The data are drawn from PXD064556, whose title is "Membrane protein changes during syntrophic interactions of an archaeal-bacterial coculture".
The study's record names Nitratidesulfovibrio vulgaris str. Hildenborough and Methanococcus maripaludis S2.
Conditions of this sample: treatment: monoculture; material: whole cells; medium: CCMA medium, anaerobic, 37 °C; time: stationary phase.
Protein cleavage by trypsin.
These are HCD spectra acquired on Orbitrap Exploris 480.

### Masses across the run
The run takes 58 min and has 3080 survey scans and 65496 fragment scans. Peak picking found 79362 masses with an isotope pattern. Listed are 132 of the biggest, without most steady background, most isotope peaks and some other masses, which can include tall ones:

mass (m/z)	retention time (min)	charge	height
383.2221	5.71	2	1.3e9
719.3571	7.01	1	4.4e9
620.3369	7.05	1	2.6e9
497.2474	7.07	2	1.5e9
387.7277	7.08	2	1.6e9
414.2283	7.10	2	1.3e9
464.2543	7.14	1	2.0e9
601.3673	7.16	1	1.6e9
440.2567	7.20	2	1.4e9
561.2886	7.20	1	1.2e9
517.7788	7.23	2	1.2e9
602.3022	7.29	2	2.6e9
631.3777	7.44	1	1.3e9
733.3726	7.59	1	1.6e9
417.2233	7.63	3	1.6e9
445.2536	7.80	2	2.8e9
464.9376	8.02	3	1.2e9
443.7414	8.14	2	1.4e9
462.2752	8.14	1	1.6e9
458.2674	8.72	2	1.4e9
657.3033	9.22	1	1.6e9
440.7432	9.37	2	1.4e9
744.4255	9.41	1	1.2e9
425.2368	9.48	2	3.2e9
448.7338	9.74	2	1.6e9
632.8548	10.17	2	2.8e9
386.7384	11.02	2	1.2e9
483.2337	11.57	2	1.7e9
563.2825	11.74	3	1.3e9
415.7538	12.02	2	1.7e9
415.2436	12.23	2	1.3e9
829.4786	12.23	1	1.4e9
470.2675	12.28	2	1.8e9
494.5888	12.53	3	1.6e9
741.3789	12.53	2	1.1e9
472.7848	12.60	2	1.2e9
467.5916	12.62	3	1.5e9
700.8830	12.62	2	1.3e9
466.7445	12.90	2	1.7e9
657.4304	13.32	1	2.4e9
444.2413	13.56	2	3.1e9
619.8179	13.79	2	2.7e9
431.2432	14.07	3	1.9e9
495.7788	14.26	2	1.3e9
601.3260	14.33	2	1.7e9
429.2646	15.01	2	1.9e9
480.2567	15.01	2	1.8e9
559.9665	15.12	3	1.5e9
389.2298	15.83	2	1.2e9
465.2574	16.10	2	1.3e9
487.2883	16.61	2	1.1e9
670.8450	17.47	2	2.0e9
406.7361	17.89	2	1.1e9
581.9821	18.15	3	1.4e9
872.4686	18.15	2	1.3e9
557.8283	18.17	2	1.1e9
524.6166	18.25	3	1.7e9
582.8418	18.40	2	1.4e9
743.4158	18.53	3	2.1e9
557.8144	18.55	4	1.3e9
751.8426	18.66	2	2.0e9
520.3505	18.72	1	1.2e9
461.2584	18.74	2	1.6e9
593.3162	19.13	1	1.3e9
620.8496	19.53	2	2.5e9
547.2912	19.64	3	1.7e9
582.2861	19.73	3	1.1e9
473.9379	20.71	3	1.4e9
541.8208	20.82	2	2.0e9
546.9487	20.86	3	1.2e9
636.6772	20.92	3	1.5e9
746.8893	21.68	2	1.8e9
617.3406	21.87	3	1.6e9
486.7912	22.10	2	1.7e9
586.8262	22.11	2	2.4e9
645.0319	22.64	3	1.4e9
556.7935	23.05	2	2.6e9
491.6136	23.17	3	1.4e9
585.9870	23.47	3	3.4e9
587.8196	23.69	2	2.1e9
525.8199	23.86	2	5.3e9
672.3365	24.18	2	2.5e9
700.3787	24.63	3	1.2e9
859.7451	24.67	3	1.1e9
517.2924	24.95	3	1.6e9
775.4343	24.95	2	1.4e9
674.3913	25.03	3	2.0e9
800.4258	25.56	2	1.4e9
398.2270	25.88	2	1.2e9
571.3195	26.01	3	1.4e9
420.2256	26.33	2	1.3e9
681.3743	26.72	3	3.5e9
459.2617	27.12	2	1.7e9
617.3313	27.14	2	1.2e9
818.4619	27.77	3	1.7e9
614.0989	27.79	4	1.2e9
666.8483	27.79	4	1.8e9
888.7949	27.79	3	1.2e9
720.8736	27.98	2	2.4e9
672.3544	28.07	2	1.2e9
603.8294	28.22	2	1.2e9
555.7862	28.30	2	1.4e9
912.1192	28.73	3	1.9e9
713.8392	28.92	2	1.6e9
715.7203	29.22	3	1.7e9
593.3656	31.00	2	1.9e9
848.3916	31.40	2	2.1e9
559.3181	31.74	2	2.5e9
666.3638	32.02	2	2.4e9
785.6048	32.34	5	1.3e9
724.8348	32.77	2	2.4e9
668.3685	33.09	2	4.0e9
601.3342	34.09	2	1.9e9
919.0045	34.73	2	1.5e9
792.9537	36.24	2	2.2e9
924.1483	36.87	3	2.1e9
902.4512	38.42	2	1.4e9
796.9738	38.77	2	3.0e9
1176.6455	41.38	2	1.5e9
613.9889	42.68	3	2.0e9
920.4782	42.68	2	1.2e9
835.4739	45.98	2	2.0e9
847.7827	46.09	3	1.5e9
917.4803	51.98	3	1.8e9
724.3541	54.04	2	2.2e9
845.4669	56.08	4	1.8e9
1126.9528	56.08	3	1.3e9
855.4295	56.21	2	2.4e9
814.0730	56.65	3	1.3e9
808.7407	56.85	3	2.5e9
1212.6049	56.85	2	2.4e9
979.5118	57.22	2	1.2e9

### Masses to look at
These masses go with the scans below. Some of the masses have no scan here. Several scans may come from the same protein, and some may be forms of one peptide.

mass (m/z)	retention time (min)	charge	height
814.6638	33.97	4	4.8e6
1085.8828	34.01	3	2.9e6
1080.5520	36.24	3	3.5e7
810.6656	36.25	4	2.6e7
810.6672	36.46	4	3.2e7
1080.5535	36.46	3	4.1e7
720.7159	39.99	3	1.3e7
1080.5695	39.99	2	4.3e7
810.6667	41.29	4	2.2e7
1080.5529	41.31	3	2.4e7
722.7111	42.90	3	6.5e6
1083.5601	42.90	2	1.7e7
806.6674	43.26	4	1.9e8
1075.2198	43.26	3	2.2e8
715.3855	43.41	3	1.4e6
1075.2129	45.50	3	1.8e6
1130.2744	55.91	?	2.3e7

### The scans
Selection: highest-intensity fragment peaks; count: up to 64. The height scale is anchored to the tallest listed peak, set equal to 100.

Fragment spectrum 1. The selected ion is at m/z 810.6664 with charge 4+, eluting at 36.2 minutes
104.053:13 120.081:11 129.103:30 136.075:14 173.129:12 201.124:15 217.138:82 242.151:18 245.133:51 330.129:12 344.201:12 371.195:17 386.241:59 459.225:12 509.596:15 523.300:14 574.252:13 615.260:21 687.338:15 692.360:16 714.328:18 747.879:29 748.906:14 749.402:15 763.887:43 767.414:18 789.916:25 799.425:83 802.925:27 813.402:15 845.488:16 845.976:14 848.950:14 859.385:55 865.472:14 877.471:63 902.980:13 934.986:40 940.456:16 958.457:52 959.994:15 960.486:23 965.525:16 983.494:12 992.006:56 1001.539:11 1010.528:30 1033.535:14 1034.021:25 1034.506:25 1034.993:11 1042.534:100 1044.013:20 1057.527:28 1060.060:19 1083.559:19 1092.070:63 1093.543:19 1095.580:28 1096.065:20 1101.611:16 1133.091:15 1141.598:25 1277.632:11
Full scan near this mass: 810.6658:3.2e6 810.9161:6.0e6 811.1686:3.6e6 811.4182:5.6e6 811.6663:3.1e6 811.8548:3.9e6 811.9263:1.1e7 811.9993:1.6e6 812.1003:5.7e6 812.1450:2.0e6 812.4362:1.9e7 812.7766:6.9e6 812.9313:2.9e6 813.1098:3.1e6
Peak labels:
386.241  y4
523.300  y5 +H
692.360  y12++
748.906  y13++ +I
799.425  y14++ +T
848.950  y15++ +V
877.471  y16++ +G
934.986  y17++ +D
992.006  y18++ +N
1042.534  y19++ +T
1092.070  y20++ +V
1141.598  y21++ +V
245.133  b2 +ML
344.201  b3 +V
459.225  b4 +D
574.252  b5 +D
687.338  b6 +L
859.385  b8 +GD
958.457  b9 +V
1057.527  b10 +V
129.103  y1-H2O
201.124  y2-NH3
902.980  y17-CH4SO++
983.494  y18-NH3++
1010.528  y19-CH4SO++
1033.535  y19-H2O++
1034.021  y19-NH3++
1060.060  y20-CH4SO++
1083.559  y20-NH3++
1133.091  y21-NH3++
940.456  b9-H2O
217.138  a2
330.129  internal VDD
371.195  internal GDVV
104.053  imm M
749.402  y13++ isotope
Match: MLVDDLGDVVVTNDGVTILREM[+15.9949]SVEHPAAK [very strong, 99%]
Source protein: Thermosome subunit (groL, A0A2L1CBG1)

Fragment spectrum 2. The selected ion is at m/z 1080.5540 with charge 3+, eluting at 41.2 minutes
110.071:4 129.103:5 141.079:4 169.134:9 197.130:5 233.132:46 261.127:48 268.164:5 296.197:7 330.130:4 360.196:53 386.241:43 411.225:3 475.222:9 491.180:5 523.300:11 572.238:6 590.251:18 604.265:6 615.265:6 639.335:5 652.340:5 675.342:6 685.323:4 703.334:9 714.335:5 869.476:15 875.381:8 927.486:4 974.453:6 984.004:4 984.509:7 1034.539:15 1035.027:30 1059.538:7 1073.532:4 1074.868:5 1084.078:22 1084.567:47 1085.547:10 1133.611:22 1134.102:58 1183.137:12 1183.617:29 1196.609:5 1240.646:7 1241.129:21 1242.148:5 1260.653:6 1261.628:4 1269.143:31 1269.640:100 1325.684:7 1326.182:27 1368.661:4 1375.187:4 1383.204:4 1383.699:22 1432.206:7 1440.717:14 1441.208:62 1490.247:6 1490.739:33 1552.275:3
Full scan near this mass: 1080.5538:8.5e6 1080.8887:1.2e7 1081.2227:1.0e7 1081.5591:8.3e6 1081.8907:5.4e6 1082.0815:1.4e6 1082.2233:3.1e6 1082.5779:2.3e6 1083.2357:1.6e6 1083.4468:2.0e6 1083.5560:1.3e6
Peak labels:
386.241  y4
523.300  y5 +H
652.340  y6 +E
869.476  y16++
984.004  y18++ +ND
1034.539  y19++ +T
1084.078  y20++ +V
1133.611  y21++ +V
1183.137  y22++ +V
1240.646  y23++ +D
1269.143  y24++ +G
1325.684  y25++ +L
1383.204  y26++ +D
1440.717  y27++ +D
1490.247  y28++ +V
261.127  b2 +M[+15.9949]L
360.196  b3 +V
475.222  b4 +D
590.251  b5 +D
703.334  b6 +L
875.381  b8 +GD
974.453  b9 +V
1073.532  b10 +V
129.103  y1-H2O
675.342  y12-H2O++
1260.653  y24-NH3++
1432.206  y27-NH3++
197.130  b2-CH4SO
296.197  b3-CH4SO
411.225  b4-CH4SO
572.238  b5-H2O
639.335  b6-CH4SO
685.323  b6-H2O
233.132  a2
1074.868  prec-NH3+++
330.130  internal VDD
110.071  imm H
984.509  y18++ isotope
Match: M[+15.9949]LVDDLGDVVVTNDGVTILREMSVEHPAAK [very strong, 99%]
Source protein: Thermosome subunit (groL, A0A2L1CBG1)

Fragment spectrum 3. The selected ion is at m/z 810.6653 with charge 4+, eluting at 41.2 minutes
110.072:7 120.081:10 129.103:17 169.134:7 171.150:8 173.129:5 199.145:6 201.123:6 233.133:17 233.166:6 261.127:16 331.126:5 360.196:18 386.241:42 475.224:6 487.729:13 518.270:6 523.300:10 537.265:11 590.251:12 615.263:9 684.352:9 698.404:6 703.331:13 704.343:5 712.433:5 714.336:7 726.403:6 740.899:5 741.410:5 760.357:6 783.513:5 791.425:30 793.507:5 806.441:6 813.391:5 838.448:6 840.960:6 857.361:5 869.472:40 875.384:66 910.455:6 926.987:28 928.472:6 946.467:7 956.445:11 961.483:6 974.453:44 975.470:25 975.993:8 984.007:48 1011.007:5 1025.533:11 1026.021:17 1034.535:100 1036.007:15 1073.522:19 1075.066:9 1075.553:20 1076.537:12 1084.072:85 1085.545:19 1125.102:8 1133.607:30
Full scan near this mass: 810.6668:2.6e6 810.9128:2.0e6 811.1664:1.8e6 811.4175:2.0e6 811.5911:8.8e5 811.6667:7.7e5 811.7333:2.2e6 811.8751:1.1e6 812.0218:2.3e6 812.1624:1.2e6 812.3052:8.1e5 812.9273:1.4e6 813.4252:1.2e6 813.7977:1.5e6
The same neutral mass as scan 2, at another charge and at about the same time. Shared peaks include that scan's b10, y4, y5, y16++, y18++, y19++, y20++ and y21++.
Peak labels:
386.241  y4
523.300  y5 +H
838.448  y8 +SVE
740.899  y13++
791.425  y14++ +T
840.960  y15++ +V
869.472  y16++ +G
926.987  y17++ +D
984.007  y18++ +N
1034.535  y19++ +T
1084.072  y20++ +V
1133.607  y21++ +V
261.127  b2 +M[+15.9949]L
360.196  b3 +V
475.224  b4 +D
590.251  b5 +D
703.331  b6 +L
760.357  b7 +G
875.384  b8 +D
974.453  b9 +V
1073.522  b10 +V
129.103  y1-H2O
201.123  y2-NH3
1025.533  y19-H2O++
1026.021  y19-NH3++
1075.066  y20-H2O++
1075.553  y20-NH3++
910.455  b9-CH4SO
956.445  b9-H2O
233.133  a2
171.150  internal VV-CO
199.145  internal VV
331.126  internal TND
110.072  imm H
Match: M[+15.9949]LVDDLGDVVVTNDGVTILREMSVEHPAAK [very strong, 99%]
Source protein: Thermosome subunit (groL, A0A2L1CBG1)

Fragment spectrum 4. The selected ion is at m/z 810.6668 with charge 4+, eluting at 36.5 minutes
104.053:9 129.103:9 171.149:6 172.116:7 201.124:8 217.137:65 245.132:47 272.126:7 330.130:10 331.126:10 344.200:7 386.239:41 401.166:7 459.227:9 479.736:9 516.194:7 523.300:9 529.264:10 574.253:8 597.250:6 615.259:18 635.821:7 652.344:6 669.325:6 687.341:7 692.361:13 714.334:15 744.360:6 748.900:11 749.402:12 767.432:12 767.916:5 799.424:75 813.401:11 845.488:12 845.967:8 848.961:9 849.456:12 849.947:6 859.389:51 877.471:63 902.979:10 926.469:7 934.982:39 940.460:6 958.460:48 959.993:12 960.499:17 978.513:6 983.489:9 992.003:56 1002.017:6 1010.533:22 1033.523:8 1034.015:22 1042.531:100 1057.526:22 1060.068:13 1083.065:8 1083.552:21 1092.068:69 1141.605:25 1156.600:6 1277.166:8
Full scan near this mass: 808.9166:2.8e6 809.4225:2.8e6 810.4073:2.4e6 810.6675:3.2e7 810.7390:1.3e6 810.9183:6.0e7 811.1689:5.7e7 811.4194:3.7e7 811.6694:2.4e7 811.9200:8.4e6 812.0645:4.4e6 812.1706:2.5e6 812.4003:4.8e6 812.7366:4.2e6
The same precursor as scan 1 and at about the same time. The peaks in common include scan 1's y14++, y15++, y16++, y17++, y18++, y19++, y20++ and y21++.
Peak labels:
386.239  y4
523.300  y5 +H
652.344  y6 +E
635.821  y11++
692.361  y12++ +L
748.900  y13++ +I
799.424  y14++ +T
848.961  y15++ +V
877.471  y16++ +G
934.982  y17++ +D
992.003  y18++ +N
1042.531  y19++ +T
1092.068  y20++ +V
1141.605  y21++ +V
1277.166  y24++ +GDV
245.132  b2 +ML
344.200  b3 +V
459.227  b4 +D
574.253  b5 +D
687.341  b6 +L
744.360  b7 +G
859.389  b8 +D
958.460  b9 +V
1057.526  b10 +V
1156.600  b11 +V
129.103  y1-H2O
201.124  y2-NH3
902.979  y17-CH4SO++
926.469  y17-NH3++
983.489  y18-NH3++
1010.533  y19-CH4SO++
1033.523  y19-H2O++
1034.015  y19-NH3++
1060.068  y20-CH4SO++
1083.065  y20-H2O++
1083.552  y20-NH3++
669.325  b6-H2O
940.460  b9-H2O
217.137  a2
272.126  internal GDV
330.130  internal VDD
331.126  internal TND
401.166  internal DDLG
104.053  imm M
749.402  y13++ isotope
849.456  y15++ isotope
Match: MLVDDLGDVVVTNDGVTILREM[+15.9949]SVEHPAAK [very strong, 99%]
Source protein: Thermosome subunit (groL, A0A2L1CBG1)

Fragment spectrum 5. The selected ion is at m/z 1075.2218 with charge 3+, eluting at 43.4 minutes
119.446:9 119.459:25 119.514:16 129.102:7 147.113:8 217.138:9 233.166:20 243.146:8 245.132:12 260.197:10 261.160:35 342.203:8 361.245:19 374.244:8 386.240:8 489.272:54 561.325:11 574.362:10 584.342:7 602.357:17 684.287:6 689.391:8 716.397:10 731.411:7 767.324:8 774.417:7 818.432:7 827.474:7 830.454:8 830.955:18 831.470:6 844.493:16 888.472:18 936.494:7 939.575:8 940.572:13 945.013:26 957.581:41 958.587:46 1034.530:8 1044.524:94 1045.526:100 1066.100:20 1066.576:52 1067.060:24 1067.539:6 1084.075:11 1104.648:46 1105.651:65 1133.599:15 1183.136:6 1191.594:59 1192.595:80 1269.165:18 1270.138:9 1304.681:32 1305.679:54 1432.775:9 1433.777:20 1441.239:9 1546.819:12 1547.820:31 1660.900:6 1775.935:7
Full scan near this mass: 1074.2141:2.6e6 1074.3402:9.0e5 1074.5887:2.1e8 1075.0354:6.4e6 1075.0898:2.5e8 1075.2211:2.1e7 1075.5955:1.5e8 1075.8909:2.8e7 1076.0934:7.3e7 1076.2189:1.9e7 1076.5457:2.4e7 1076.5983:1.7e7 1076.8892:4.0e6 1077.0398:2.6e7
Compared with scan 3, the neutral mass is about 15.99 Da lighter. The peaks in common include scan 3's y4, y19++, y20++ and y21++. Moved by the same mass: scan 3's b2 to 245.132.
Peak labels:
147.113  y1 +K
386.240  y4 +PAA
1034.530  y19++
1084.075  y20++ +V
1133.599  y21++ +V
1183.136  y22++ +V
1269.165  y24++ +GD
245.132  b2 +ML
129.102  y1-H2O
217.138  a2
Match: MLVDDLGDVVVTNDGVTILREMSVEHPAAK [strong, 90%]
Source protein: Thermosome subunit (groL, A0A2L1CBG1)
Likely co-fragmented peptide: FLIDINKLFPEEQAETLK, 2+, precursor 1074.59. Ions: y2 260.197, b2 261.160, y3 361.245, b3 374.244, b4 489.272, y5 561.325, b5 602.357, b6 716.397, y7 818.432, b7 844.493, b8 957.581, y9 1044.524, b9 1104.648, y10 1191.594, y11 1304.681, y12 1432.775, y13 1546.819

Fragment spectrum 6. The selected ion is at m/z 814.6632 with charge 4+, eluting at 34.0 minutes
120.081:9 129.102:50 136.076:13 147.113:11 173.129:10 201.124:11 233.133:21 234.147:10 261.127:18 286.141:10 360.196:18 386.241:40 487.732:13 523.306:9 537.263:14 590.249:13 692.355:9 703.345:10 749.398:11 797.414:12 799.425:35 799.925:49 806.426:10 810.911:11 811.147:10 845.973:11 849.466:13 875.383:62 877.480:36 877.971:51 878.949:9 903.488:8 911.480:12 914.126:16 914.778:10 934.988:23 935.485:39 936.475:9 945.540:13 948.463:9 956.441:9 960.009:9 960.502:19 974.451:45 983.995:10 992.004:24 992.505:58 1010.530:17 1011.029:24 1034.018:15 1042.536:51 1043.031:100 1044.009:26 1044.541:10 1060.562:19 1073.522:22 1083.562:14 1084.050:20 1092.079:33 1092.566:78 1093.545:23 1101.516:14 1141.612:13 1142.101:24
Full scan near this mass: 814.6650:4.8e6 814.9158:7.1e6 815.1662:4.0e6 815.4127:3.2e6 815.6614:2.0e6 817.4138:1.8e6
Relative to scan 2, the neutral mass is about 15.98 Da heavier. The peaks in common include that scan's b3, b5, b6, b8, b9, b10, y4 and y5. Shifted by that mass, divided by the ion's charge: that scan's y16++ to 877.480, y18++ to 992.004, y19++ to 1042.536, y20++ to 1092.079, y21++ to 1141.612.
Peak labels:
147.113  y1 +K
386.241  y4 +PAA
523.306  y5 +H
692.355  y12++
799.425  y14++ +TI
877.480  y16++ +GV
934.988  y17++ +D
992.004  y18++ +N
1042.536  y19++ +T
1092.079  y20++ +V
1141.612  y21++ +V
261.127  b2 +M[+15.9949]L
360.196  b3 +V
590.249  b5 +DD
703.345  b6 +L
875.383  b8 +GD
974.451  b9 +V
1073.522  b10 +V
129.102  y1-H2O
201.124  y2-NH3
960.009  y18-CH4SO++
1010.530  y19-CH4SO++
1034.018  y19-NH3++
1083.562  y20-NH3++
956.441  b9-H2O
233.133  a2
286.141  internal DLG
799.925  y14++ isotope
935.485  y17++ isotope
1011.029  y19-CH4SO++ isotope
1043.031  y19++ isotope
Match: M[+15.9949]LVDDLGDVVVTNDGVTILREM[+15.9949]SVEHPAAK [very strong, 99%]
Source protein: Thermosome subunit (groL, A0A2L1CBG1)

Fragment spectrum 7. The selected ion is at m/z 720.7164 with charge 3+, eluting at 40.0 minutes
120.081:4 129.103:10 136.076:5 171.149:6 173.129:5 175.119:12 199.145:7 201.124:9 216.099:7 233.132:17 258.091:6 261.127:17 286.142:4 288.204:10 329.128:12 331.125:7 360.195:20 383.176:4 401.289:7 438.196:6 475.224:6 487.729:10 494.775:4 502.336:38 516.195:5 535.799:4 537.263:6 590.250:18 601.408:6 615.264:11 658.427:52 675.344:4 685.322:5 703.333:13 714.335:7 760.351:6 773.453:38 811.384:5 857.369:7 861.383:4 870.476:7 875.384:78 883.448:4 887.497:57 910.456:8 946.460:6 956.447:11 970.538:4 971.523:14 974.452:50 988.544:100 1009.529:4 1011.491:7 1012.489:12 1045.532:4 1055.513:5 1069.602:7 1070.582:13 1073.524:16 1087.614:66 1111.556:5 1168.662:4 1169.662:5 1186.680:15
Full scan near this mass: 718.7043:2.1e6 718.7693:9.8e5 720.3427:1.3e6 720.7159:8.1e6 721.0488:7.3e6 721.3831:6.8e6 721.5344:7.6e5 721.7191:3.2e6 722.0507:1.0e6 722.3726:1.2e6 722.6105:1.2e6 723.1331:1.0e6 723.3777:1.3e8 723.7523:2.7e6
Relative to scan 3, this peptide measures about 1079.50 Da lighter. Shared peaks include that scan's b3, b4, b5, b6, b7, b8, b9 and b10. Moved by the same mass, divided by the ion's charge: scan 3's y19++ to 494.775 (y9++ here).
Peak labels:
175.119  y1 +R
288.204  y2 +L
401.289  y3 +I
502.336  y4 +T
601.408  y5 +V
658.427  y6 +G
773.453  y7 +D
887.497  y8 +N
988.544  y9 +T
494.775  y9++
1087.614  y10 +V
1186.680  y11 +V
261.127  b2 +M[+15.9949]L
360.195  b3 +V
475.224  b4 +D
590.250  b5 +D
703.333  b6 +L
760.351  b7 +G
875.384  b8 +D
974.452  b9 +V
1073.524  b10 +V
870.476  y8-NH3
970.538  y9-H2O
971.523  y9-NH3
1069.602  y10-H2O
1070.582  y10-NH3
535.799  y10-NH3++
1168.662  y11-H2O
1169.662  y11-NH3
685.322  b6-H2O
811.384  b8-CH4SO
857.369  b8-H2O
910.456  b9-CH4SO
956.447  b9-H2O
1009.529  b10-CH4SO
1055.513  b10-H2O
233.132  a2
675.344  a6
946.460  a9
1045.532  a10
171.149  internal VV-CO
173.129  internal VT-CO
199.145  internal VV
201.124  internal VT
216.099  internal TN
286.142  internal DLG
331.125  internal TND
Match: M[+15.9949]LVDDLGDVVVTNDGVTILR [very strong, 99%]
Source protein: Thermosome subunit (groL, A0A2L1CBG1)

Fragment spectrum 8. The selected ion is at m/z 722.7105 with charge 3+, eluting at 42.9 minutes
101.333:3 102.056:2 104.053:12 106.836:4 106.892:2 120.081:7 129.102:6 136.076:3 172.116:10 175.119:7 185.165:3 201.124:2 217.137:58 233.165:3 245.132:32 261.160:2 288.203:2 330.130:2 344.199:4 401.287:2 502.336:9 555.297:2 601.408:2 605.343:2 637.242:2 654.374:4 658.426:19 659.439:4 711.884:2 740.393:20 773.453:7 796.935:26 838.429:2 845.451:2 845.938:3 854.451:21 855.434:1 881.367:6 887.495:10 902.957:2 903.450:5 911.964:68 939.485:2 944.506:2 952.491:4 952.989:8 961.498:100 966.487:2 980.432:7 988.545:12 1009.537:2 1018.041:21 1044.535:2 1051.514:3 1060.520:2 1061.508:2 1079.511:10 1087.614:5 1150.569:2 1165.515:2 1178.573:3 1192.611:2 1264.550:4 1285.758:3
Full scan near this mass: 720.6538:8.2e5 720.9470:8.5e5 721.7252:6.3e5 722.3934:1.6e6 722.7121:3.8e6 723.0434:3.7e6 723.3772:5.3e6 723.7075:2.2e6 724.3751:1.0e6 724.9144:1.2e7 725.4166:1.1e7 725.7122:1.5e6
Against scan 7, this peptide measures about 5.98 Da heavier. The peaks in common include scan 7's y3, y4, y5, y6, y7, y8, y9 and y10. Shifted by that mass: scan 7's b8 to 881.367, b9 to 980.432, b10 to 1079.511.
Peak labels:
175.119  y1 +R
288.203  y2 +L
401.287  y3 +I
502.336  y4 +T
601.408  y5 +V
658.426  y6 +G
773.453  y7 +D
887.495  y8 +N
988.545  y9 +T
1087.614  y10 +V
1285.758  y12 +VV
711.884  y13++ +D[+21.9819]
740.393  y14++ +G
796.935  y15++ +L
854.451  y16++ +D
911.964  y17++ +D
961.498  y18++ +V
1018.041  y19++ +L
245.132  b2 +ML
344.199  b3 +V
881.367  b8
980.432  b9 +V
1079.511  b10 +V
1178.573  b11 +V
845.451  y16-H2O++
845.938  y16-NH3++
902.957  y17-H2O++
903.450  y17-NH3++
952.491  y18-H2O++
952.989  y18-NH3++
217.137  a2
1051.514  a10
201.124  internal VT
330.130  internal VDD
104.053  imm M
Match: MLVDDLGDVVVTNDGVTILR with a sodium ion in place of a proton (+21.982 Da); the site is not settled [strong, 90%]
Source protein: Thermosome subunit (groL, A0A2L1CBG1)

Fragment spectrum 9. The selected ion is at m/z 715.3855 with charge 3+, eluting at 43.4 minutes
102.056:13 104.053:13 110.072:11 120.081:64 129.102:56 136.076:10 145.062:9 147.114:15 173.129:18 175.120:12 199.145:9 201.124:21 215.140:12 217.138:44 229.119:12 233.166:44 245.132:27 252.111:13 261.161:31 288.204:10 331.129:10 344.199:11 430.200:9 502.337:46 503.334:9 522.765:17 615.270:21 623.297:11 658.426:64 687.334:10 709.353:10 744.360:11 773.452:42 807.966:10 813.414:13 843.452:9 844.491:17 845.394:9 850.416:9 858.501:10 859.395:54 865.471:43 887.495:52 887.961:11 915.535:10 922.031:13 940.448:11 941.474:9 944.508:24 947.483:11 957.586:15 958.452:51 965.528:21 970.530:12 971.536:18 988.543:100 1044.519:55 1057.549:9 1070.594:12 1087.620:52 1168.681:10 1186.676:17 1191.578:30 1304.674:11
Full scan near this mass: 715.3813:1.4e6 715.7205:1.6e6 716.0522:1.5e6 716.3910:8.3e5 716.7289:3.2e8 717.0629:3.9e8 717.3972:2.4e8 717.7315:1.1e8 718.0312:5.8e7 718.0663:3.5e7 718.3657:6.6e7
Compared with scan 7, the neutral mass is about 15.99 Da lighter. The peaks in common include that scan's y2, y4, y6, y7, y8, y9, y10 and y11. Moved by the same mass: that scan's b2 to 245.132, b3 to 344.199, b6 to 687.334, b7 to 744.360, b8 to 859.395.
Peak labels:
175.120  y1 +R
288.204  y2 +L
502.337  y4 +TI
658.426  y6 +GV
773.452  y7 +D
887.495  y8 +N
988.543  y9 +T
1087.620  y10 +V
1186.676  y11 +V
843.452  y16++
245.132  b2 +ML
344.199  b3 +V
687.334  b6 +DDL
744.360  b7 +G
859.395  b8 +D
958.452  b9 +V
970.530  y9-H2O
1070.594  y10-NH3
1168.681  y11-H2O
940.448  b9-H2O
217.138  a2
173.129  internal VT-CO
199.145  internal VV
201.124  internal VT
215.140  internal TI
229.119  internal DL
104.053  imm M
Match: MLVDDLGDVVVTNDGVTILR [very strong, 99%]
Source protein: Thermosome subunit (groL, A0A2L1CBG1)

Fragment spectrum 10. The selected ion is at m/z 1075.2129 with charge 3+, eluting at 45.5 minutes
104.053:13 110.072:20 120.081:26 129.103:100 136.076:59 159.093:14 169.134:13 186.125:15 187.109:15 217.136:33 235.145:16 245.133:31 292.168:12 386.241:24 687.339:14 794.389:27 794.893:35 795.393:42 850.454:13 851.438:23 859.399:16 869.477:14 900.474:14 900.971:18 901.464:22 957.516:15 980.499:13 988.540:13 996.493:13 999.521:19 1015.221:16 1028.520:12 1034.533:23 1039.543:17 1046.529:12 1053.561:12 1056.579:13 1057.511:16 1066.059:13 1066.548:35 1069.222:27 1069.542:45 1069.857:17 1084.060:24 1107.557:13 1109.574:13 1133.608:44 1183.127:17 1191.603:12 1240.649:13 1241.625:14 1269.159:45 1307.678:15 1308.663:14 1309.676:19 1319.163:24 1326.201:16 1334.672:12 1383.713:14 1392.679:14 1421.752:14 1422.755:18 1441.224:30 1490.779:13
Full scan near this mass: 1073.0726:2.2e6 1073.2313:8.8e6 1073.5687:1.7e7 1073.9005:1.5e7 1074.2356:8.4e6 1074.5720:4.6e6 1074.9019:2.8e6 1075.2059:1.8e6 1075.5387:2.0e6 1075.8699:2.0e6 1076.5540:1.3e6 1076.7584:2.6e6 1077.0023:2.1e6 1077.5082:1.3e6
The same precursor as scan 5, but 2 min later. Recurring here: scan 5's b2, y4, y19++, y20++, y21++, y22++ and y24++.
Peak labels:
386.241  y4
869.477  y16++
1034.533  y19++ +TND
1084.060  y20++ +V
1133.608  y21++ +V
1183.127  y22++ +V
1240.649  y23++ +D
1269.159  y24++ +G
245.133  b2 +ML
687.339  b6
859.399  b8 +GD
1057.511  b10 +VV
129.103  y1-H2O
217.136  a2
1069.222  prec-H2O+++
1069.542  prec-NH3+++
104.053  imm M
110.072  imm H
Match: MLVDDLGDVVVTNDGVTILREMSVEHPAAK [strong, 90%]
Source protein: Thermosome subunit (groL, A0A2L1CBG1)

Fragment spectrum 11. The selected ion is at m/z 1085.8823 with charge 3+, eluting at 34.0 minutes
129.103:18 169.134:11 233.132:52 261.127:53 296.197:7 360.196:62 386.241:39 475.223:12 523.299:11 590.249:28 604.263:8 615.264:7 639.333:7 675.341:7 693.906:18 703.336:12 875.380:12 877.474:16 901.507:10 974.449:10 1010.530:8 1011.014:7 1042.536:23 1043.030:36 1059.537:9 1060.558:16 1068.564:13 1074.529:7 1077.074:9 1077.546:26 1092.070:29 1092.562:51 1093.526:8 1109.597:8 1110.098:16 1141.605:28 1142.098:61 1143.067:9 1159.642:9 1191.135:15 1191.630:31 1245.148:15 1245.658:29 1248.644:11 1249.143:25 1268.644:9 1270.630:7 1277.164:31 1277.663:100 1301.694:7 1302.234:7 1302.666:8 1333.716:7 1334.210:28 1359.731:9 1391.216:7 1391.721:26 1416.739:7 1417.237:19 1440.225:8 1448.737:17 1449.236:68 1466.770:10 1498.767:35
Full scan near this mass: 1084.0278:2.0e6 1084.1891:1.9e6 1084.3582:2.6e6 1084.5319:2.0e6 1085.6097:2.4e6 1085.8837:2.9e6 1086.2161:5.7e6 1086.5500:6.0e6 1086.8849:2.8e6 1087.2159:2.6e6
The same neutral mass as scan 6, at another charge and at about the same time. Shared peaks include that scan's b8, b9, y4, y5, y16++, y19++, y20++ and y21++.
Peak labels:
386.241  y4
523.299  y5 +H
1270.630  y11
877.474  y16++
1042.536  y19++ +TND
1092.070  y20++ +V
1141.605  y21++ +V
1191.135  y22++ +V
1248.644  y23++ +D
1277.164  y24++ +G
1333.716  y25++ +L
1391.216  y26++ +D
1448.737  y27++ +D
261.127  b2 +M[+15.9949]L
360.196  b3 +V
475.223  b4 +D
590.249  b5 +D
703.336  b6 +L
875.380  b8 +GD
974.449  b9 +V
1302.666  b24++
129.103  y1-H2O
1010.530  y19-CH4SO++
1109.597  y21-CH4SO++
1268.644  y24-NH3++
1301.694  y25-CH4SO++
1416.739  y27-CH4SO++
1440.225  y27-NH3++
296.197  b3-CH4SO
233.132  a2
675.341  a6
1043.030  y19++ isotope
1110.098  y21-CH4SO++ isotope
1142.098  y21++ isotope
1191.630  y22++ isotope
1249.143  y23++ isotope
1417.237  y27-CH4SO++ isotope
Match: M[+15.9949]LVDDLGDVVVTNDGVTILREM[+15.9949]SVEHPAAK [very strong, 99%]
Source protein: Thermosome subunit (groL, A0A2L1CBG1)

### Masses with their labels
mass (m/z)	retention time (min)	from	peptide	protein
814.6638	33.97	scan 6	M[+15.9949]LVDDLGDVVVTNDGVTILREM[+15.9949]SVEHPAAK	groL
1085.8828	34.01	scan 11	M[+15.9949]LVDDLGDVVVTNDGVTILREM[+15.9949]SVEHPAAK	groL
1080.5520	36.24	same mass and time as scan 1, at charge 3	MLVDDLGDVVVTNDGVTILREM[+15.9949]SVEHPAAK	groL
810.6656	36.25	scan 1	MLVDDLGDVVVTNDGVTILREM[+15.9949]SVEHPAAK	groL
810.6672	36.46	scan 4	MLVDDLGDVVVTNDGVTILREM[+15.9949]SVEHPAAK	groL
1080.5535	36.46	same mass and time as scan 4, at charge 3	MLVDDLGDVVVTNDGVTILREM[+15.9949]SVEHPAAK	groL
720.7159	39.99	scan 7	M[+15.9949]LVDDLGDVVVTNDGVTILR	groL
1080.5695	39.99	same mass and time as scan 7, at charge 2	M[+15.9949]LVDDLGDVVVTNDGVTILR	groL
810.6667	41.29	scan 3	M[+15.9949]LVDDLGDVVVTNDGVTILREMSVEHPAAK	groL
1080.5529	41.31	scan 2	M[+15.9949]LVDDLGDVVVTNDGVTILREMSVEHPAAK	groL
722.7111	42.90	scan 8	MLVDDLGDVVVTNDGVTILR plus a sodium ion in place of a proton (+21.982 Da), site not determined	groL
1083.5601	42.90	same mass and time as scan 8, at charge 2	MLVDDLGDVVVTNDGVTILR plus a sodium ion in place of a proton (+21.982 Da), site not determined	groL
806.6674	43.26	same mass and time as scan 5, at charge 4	MLVDDLGDVVVTNDGVTILREMSVEHPAAK	groL
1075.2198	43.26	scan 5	MLVDDLGDVVVTNDGVTILREMSVEHPAAK	groL
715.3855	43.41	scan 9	MLVDDLGDVVVTNDGVTILR	groL
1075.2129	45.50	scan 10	MLVDDLGDVVVTNDGVTILREMSVEHPAAK	groL
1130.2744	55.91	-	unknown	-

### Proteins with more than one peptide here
- Scans 1, 2, 3, 4, 5, 6, 7, 8, 9, 10 and 11: 2 peptides of Thermosome subunit (groL, A0A2L1CBG1). These scans cover residues 47-76 of its 543 residues.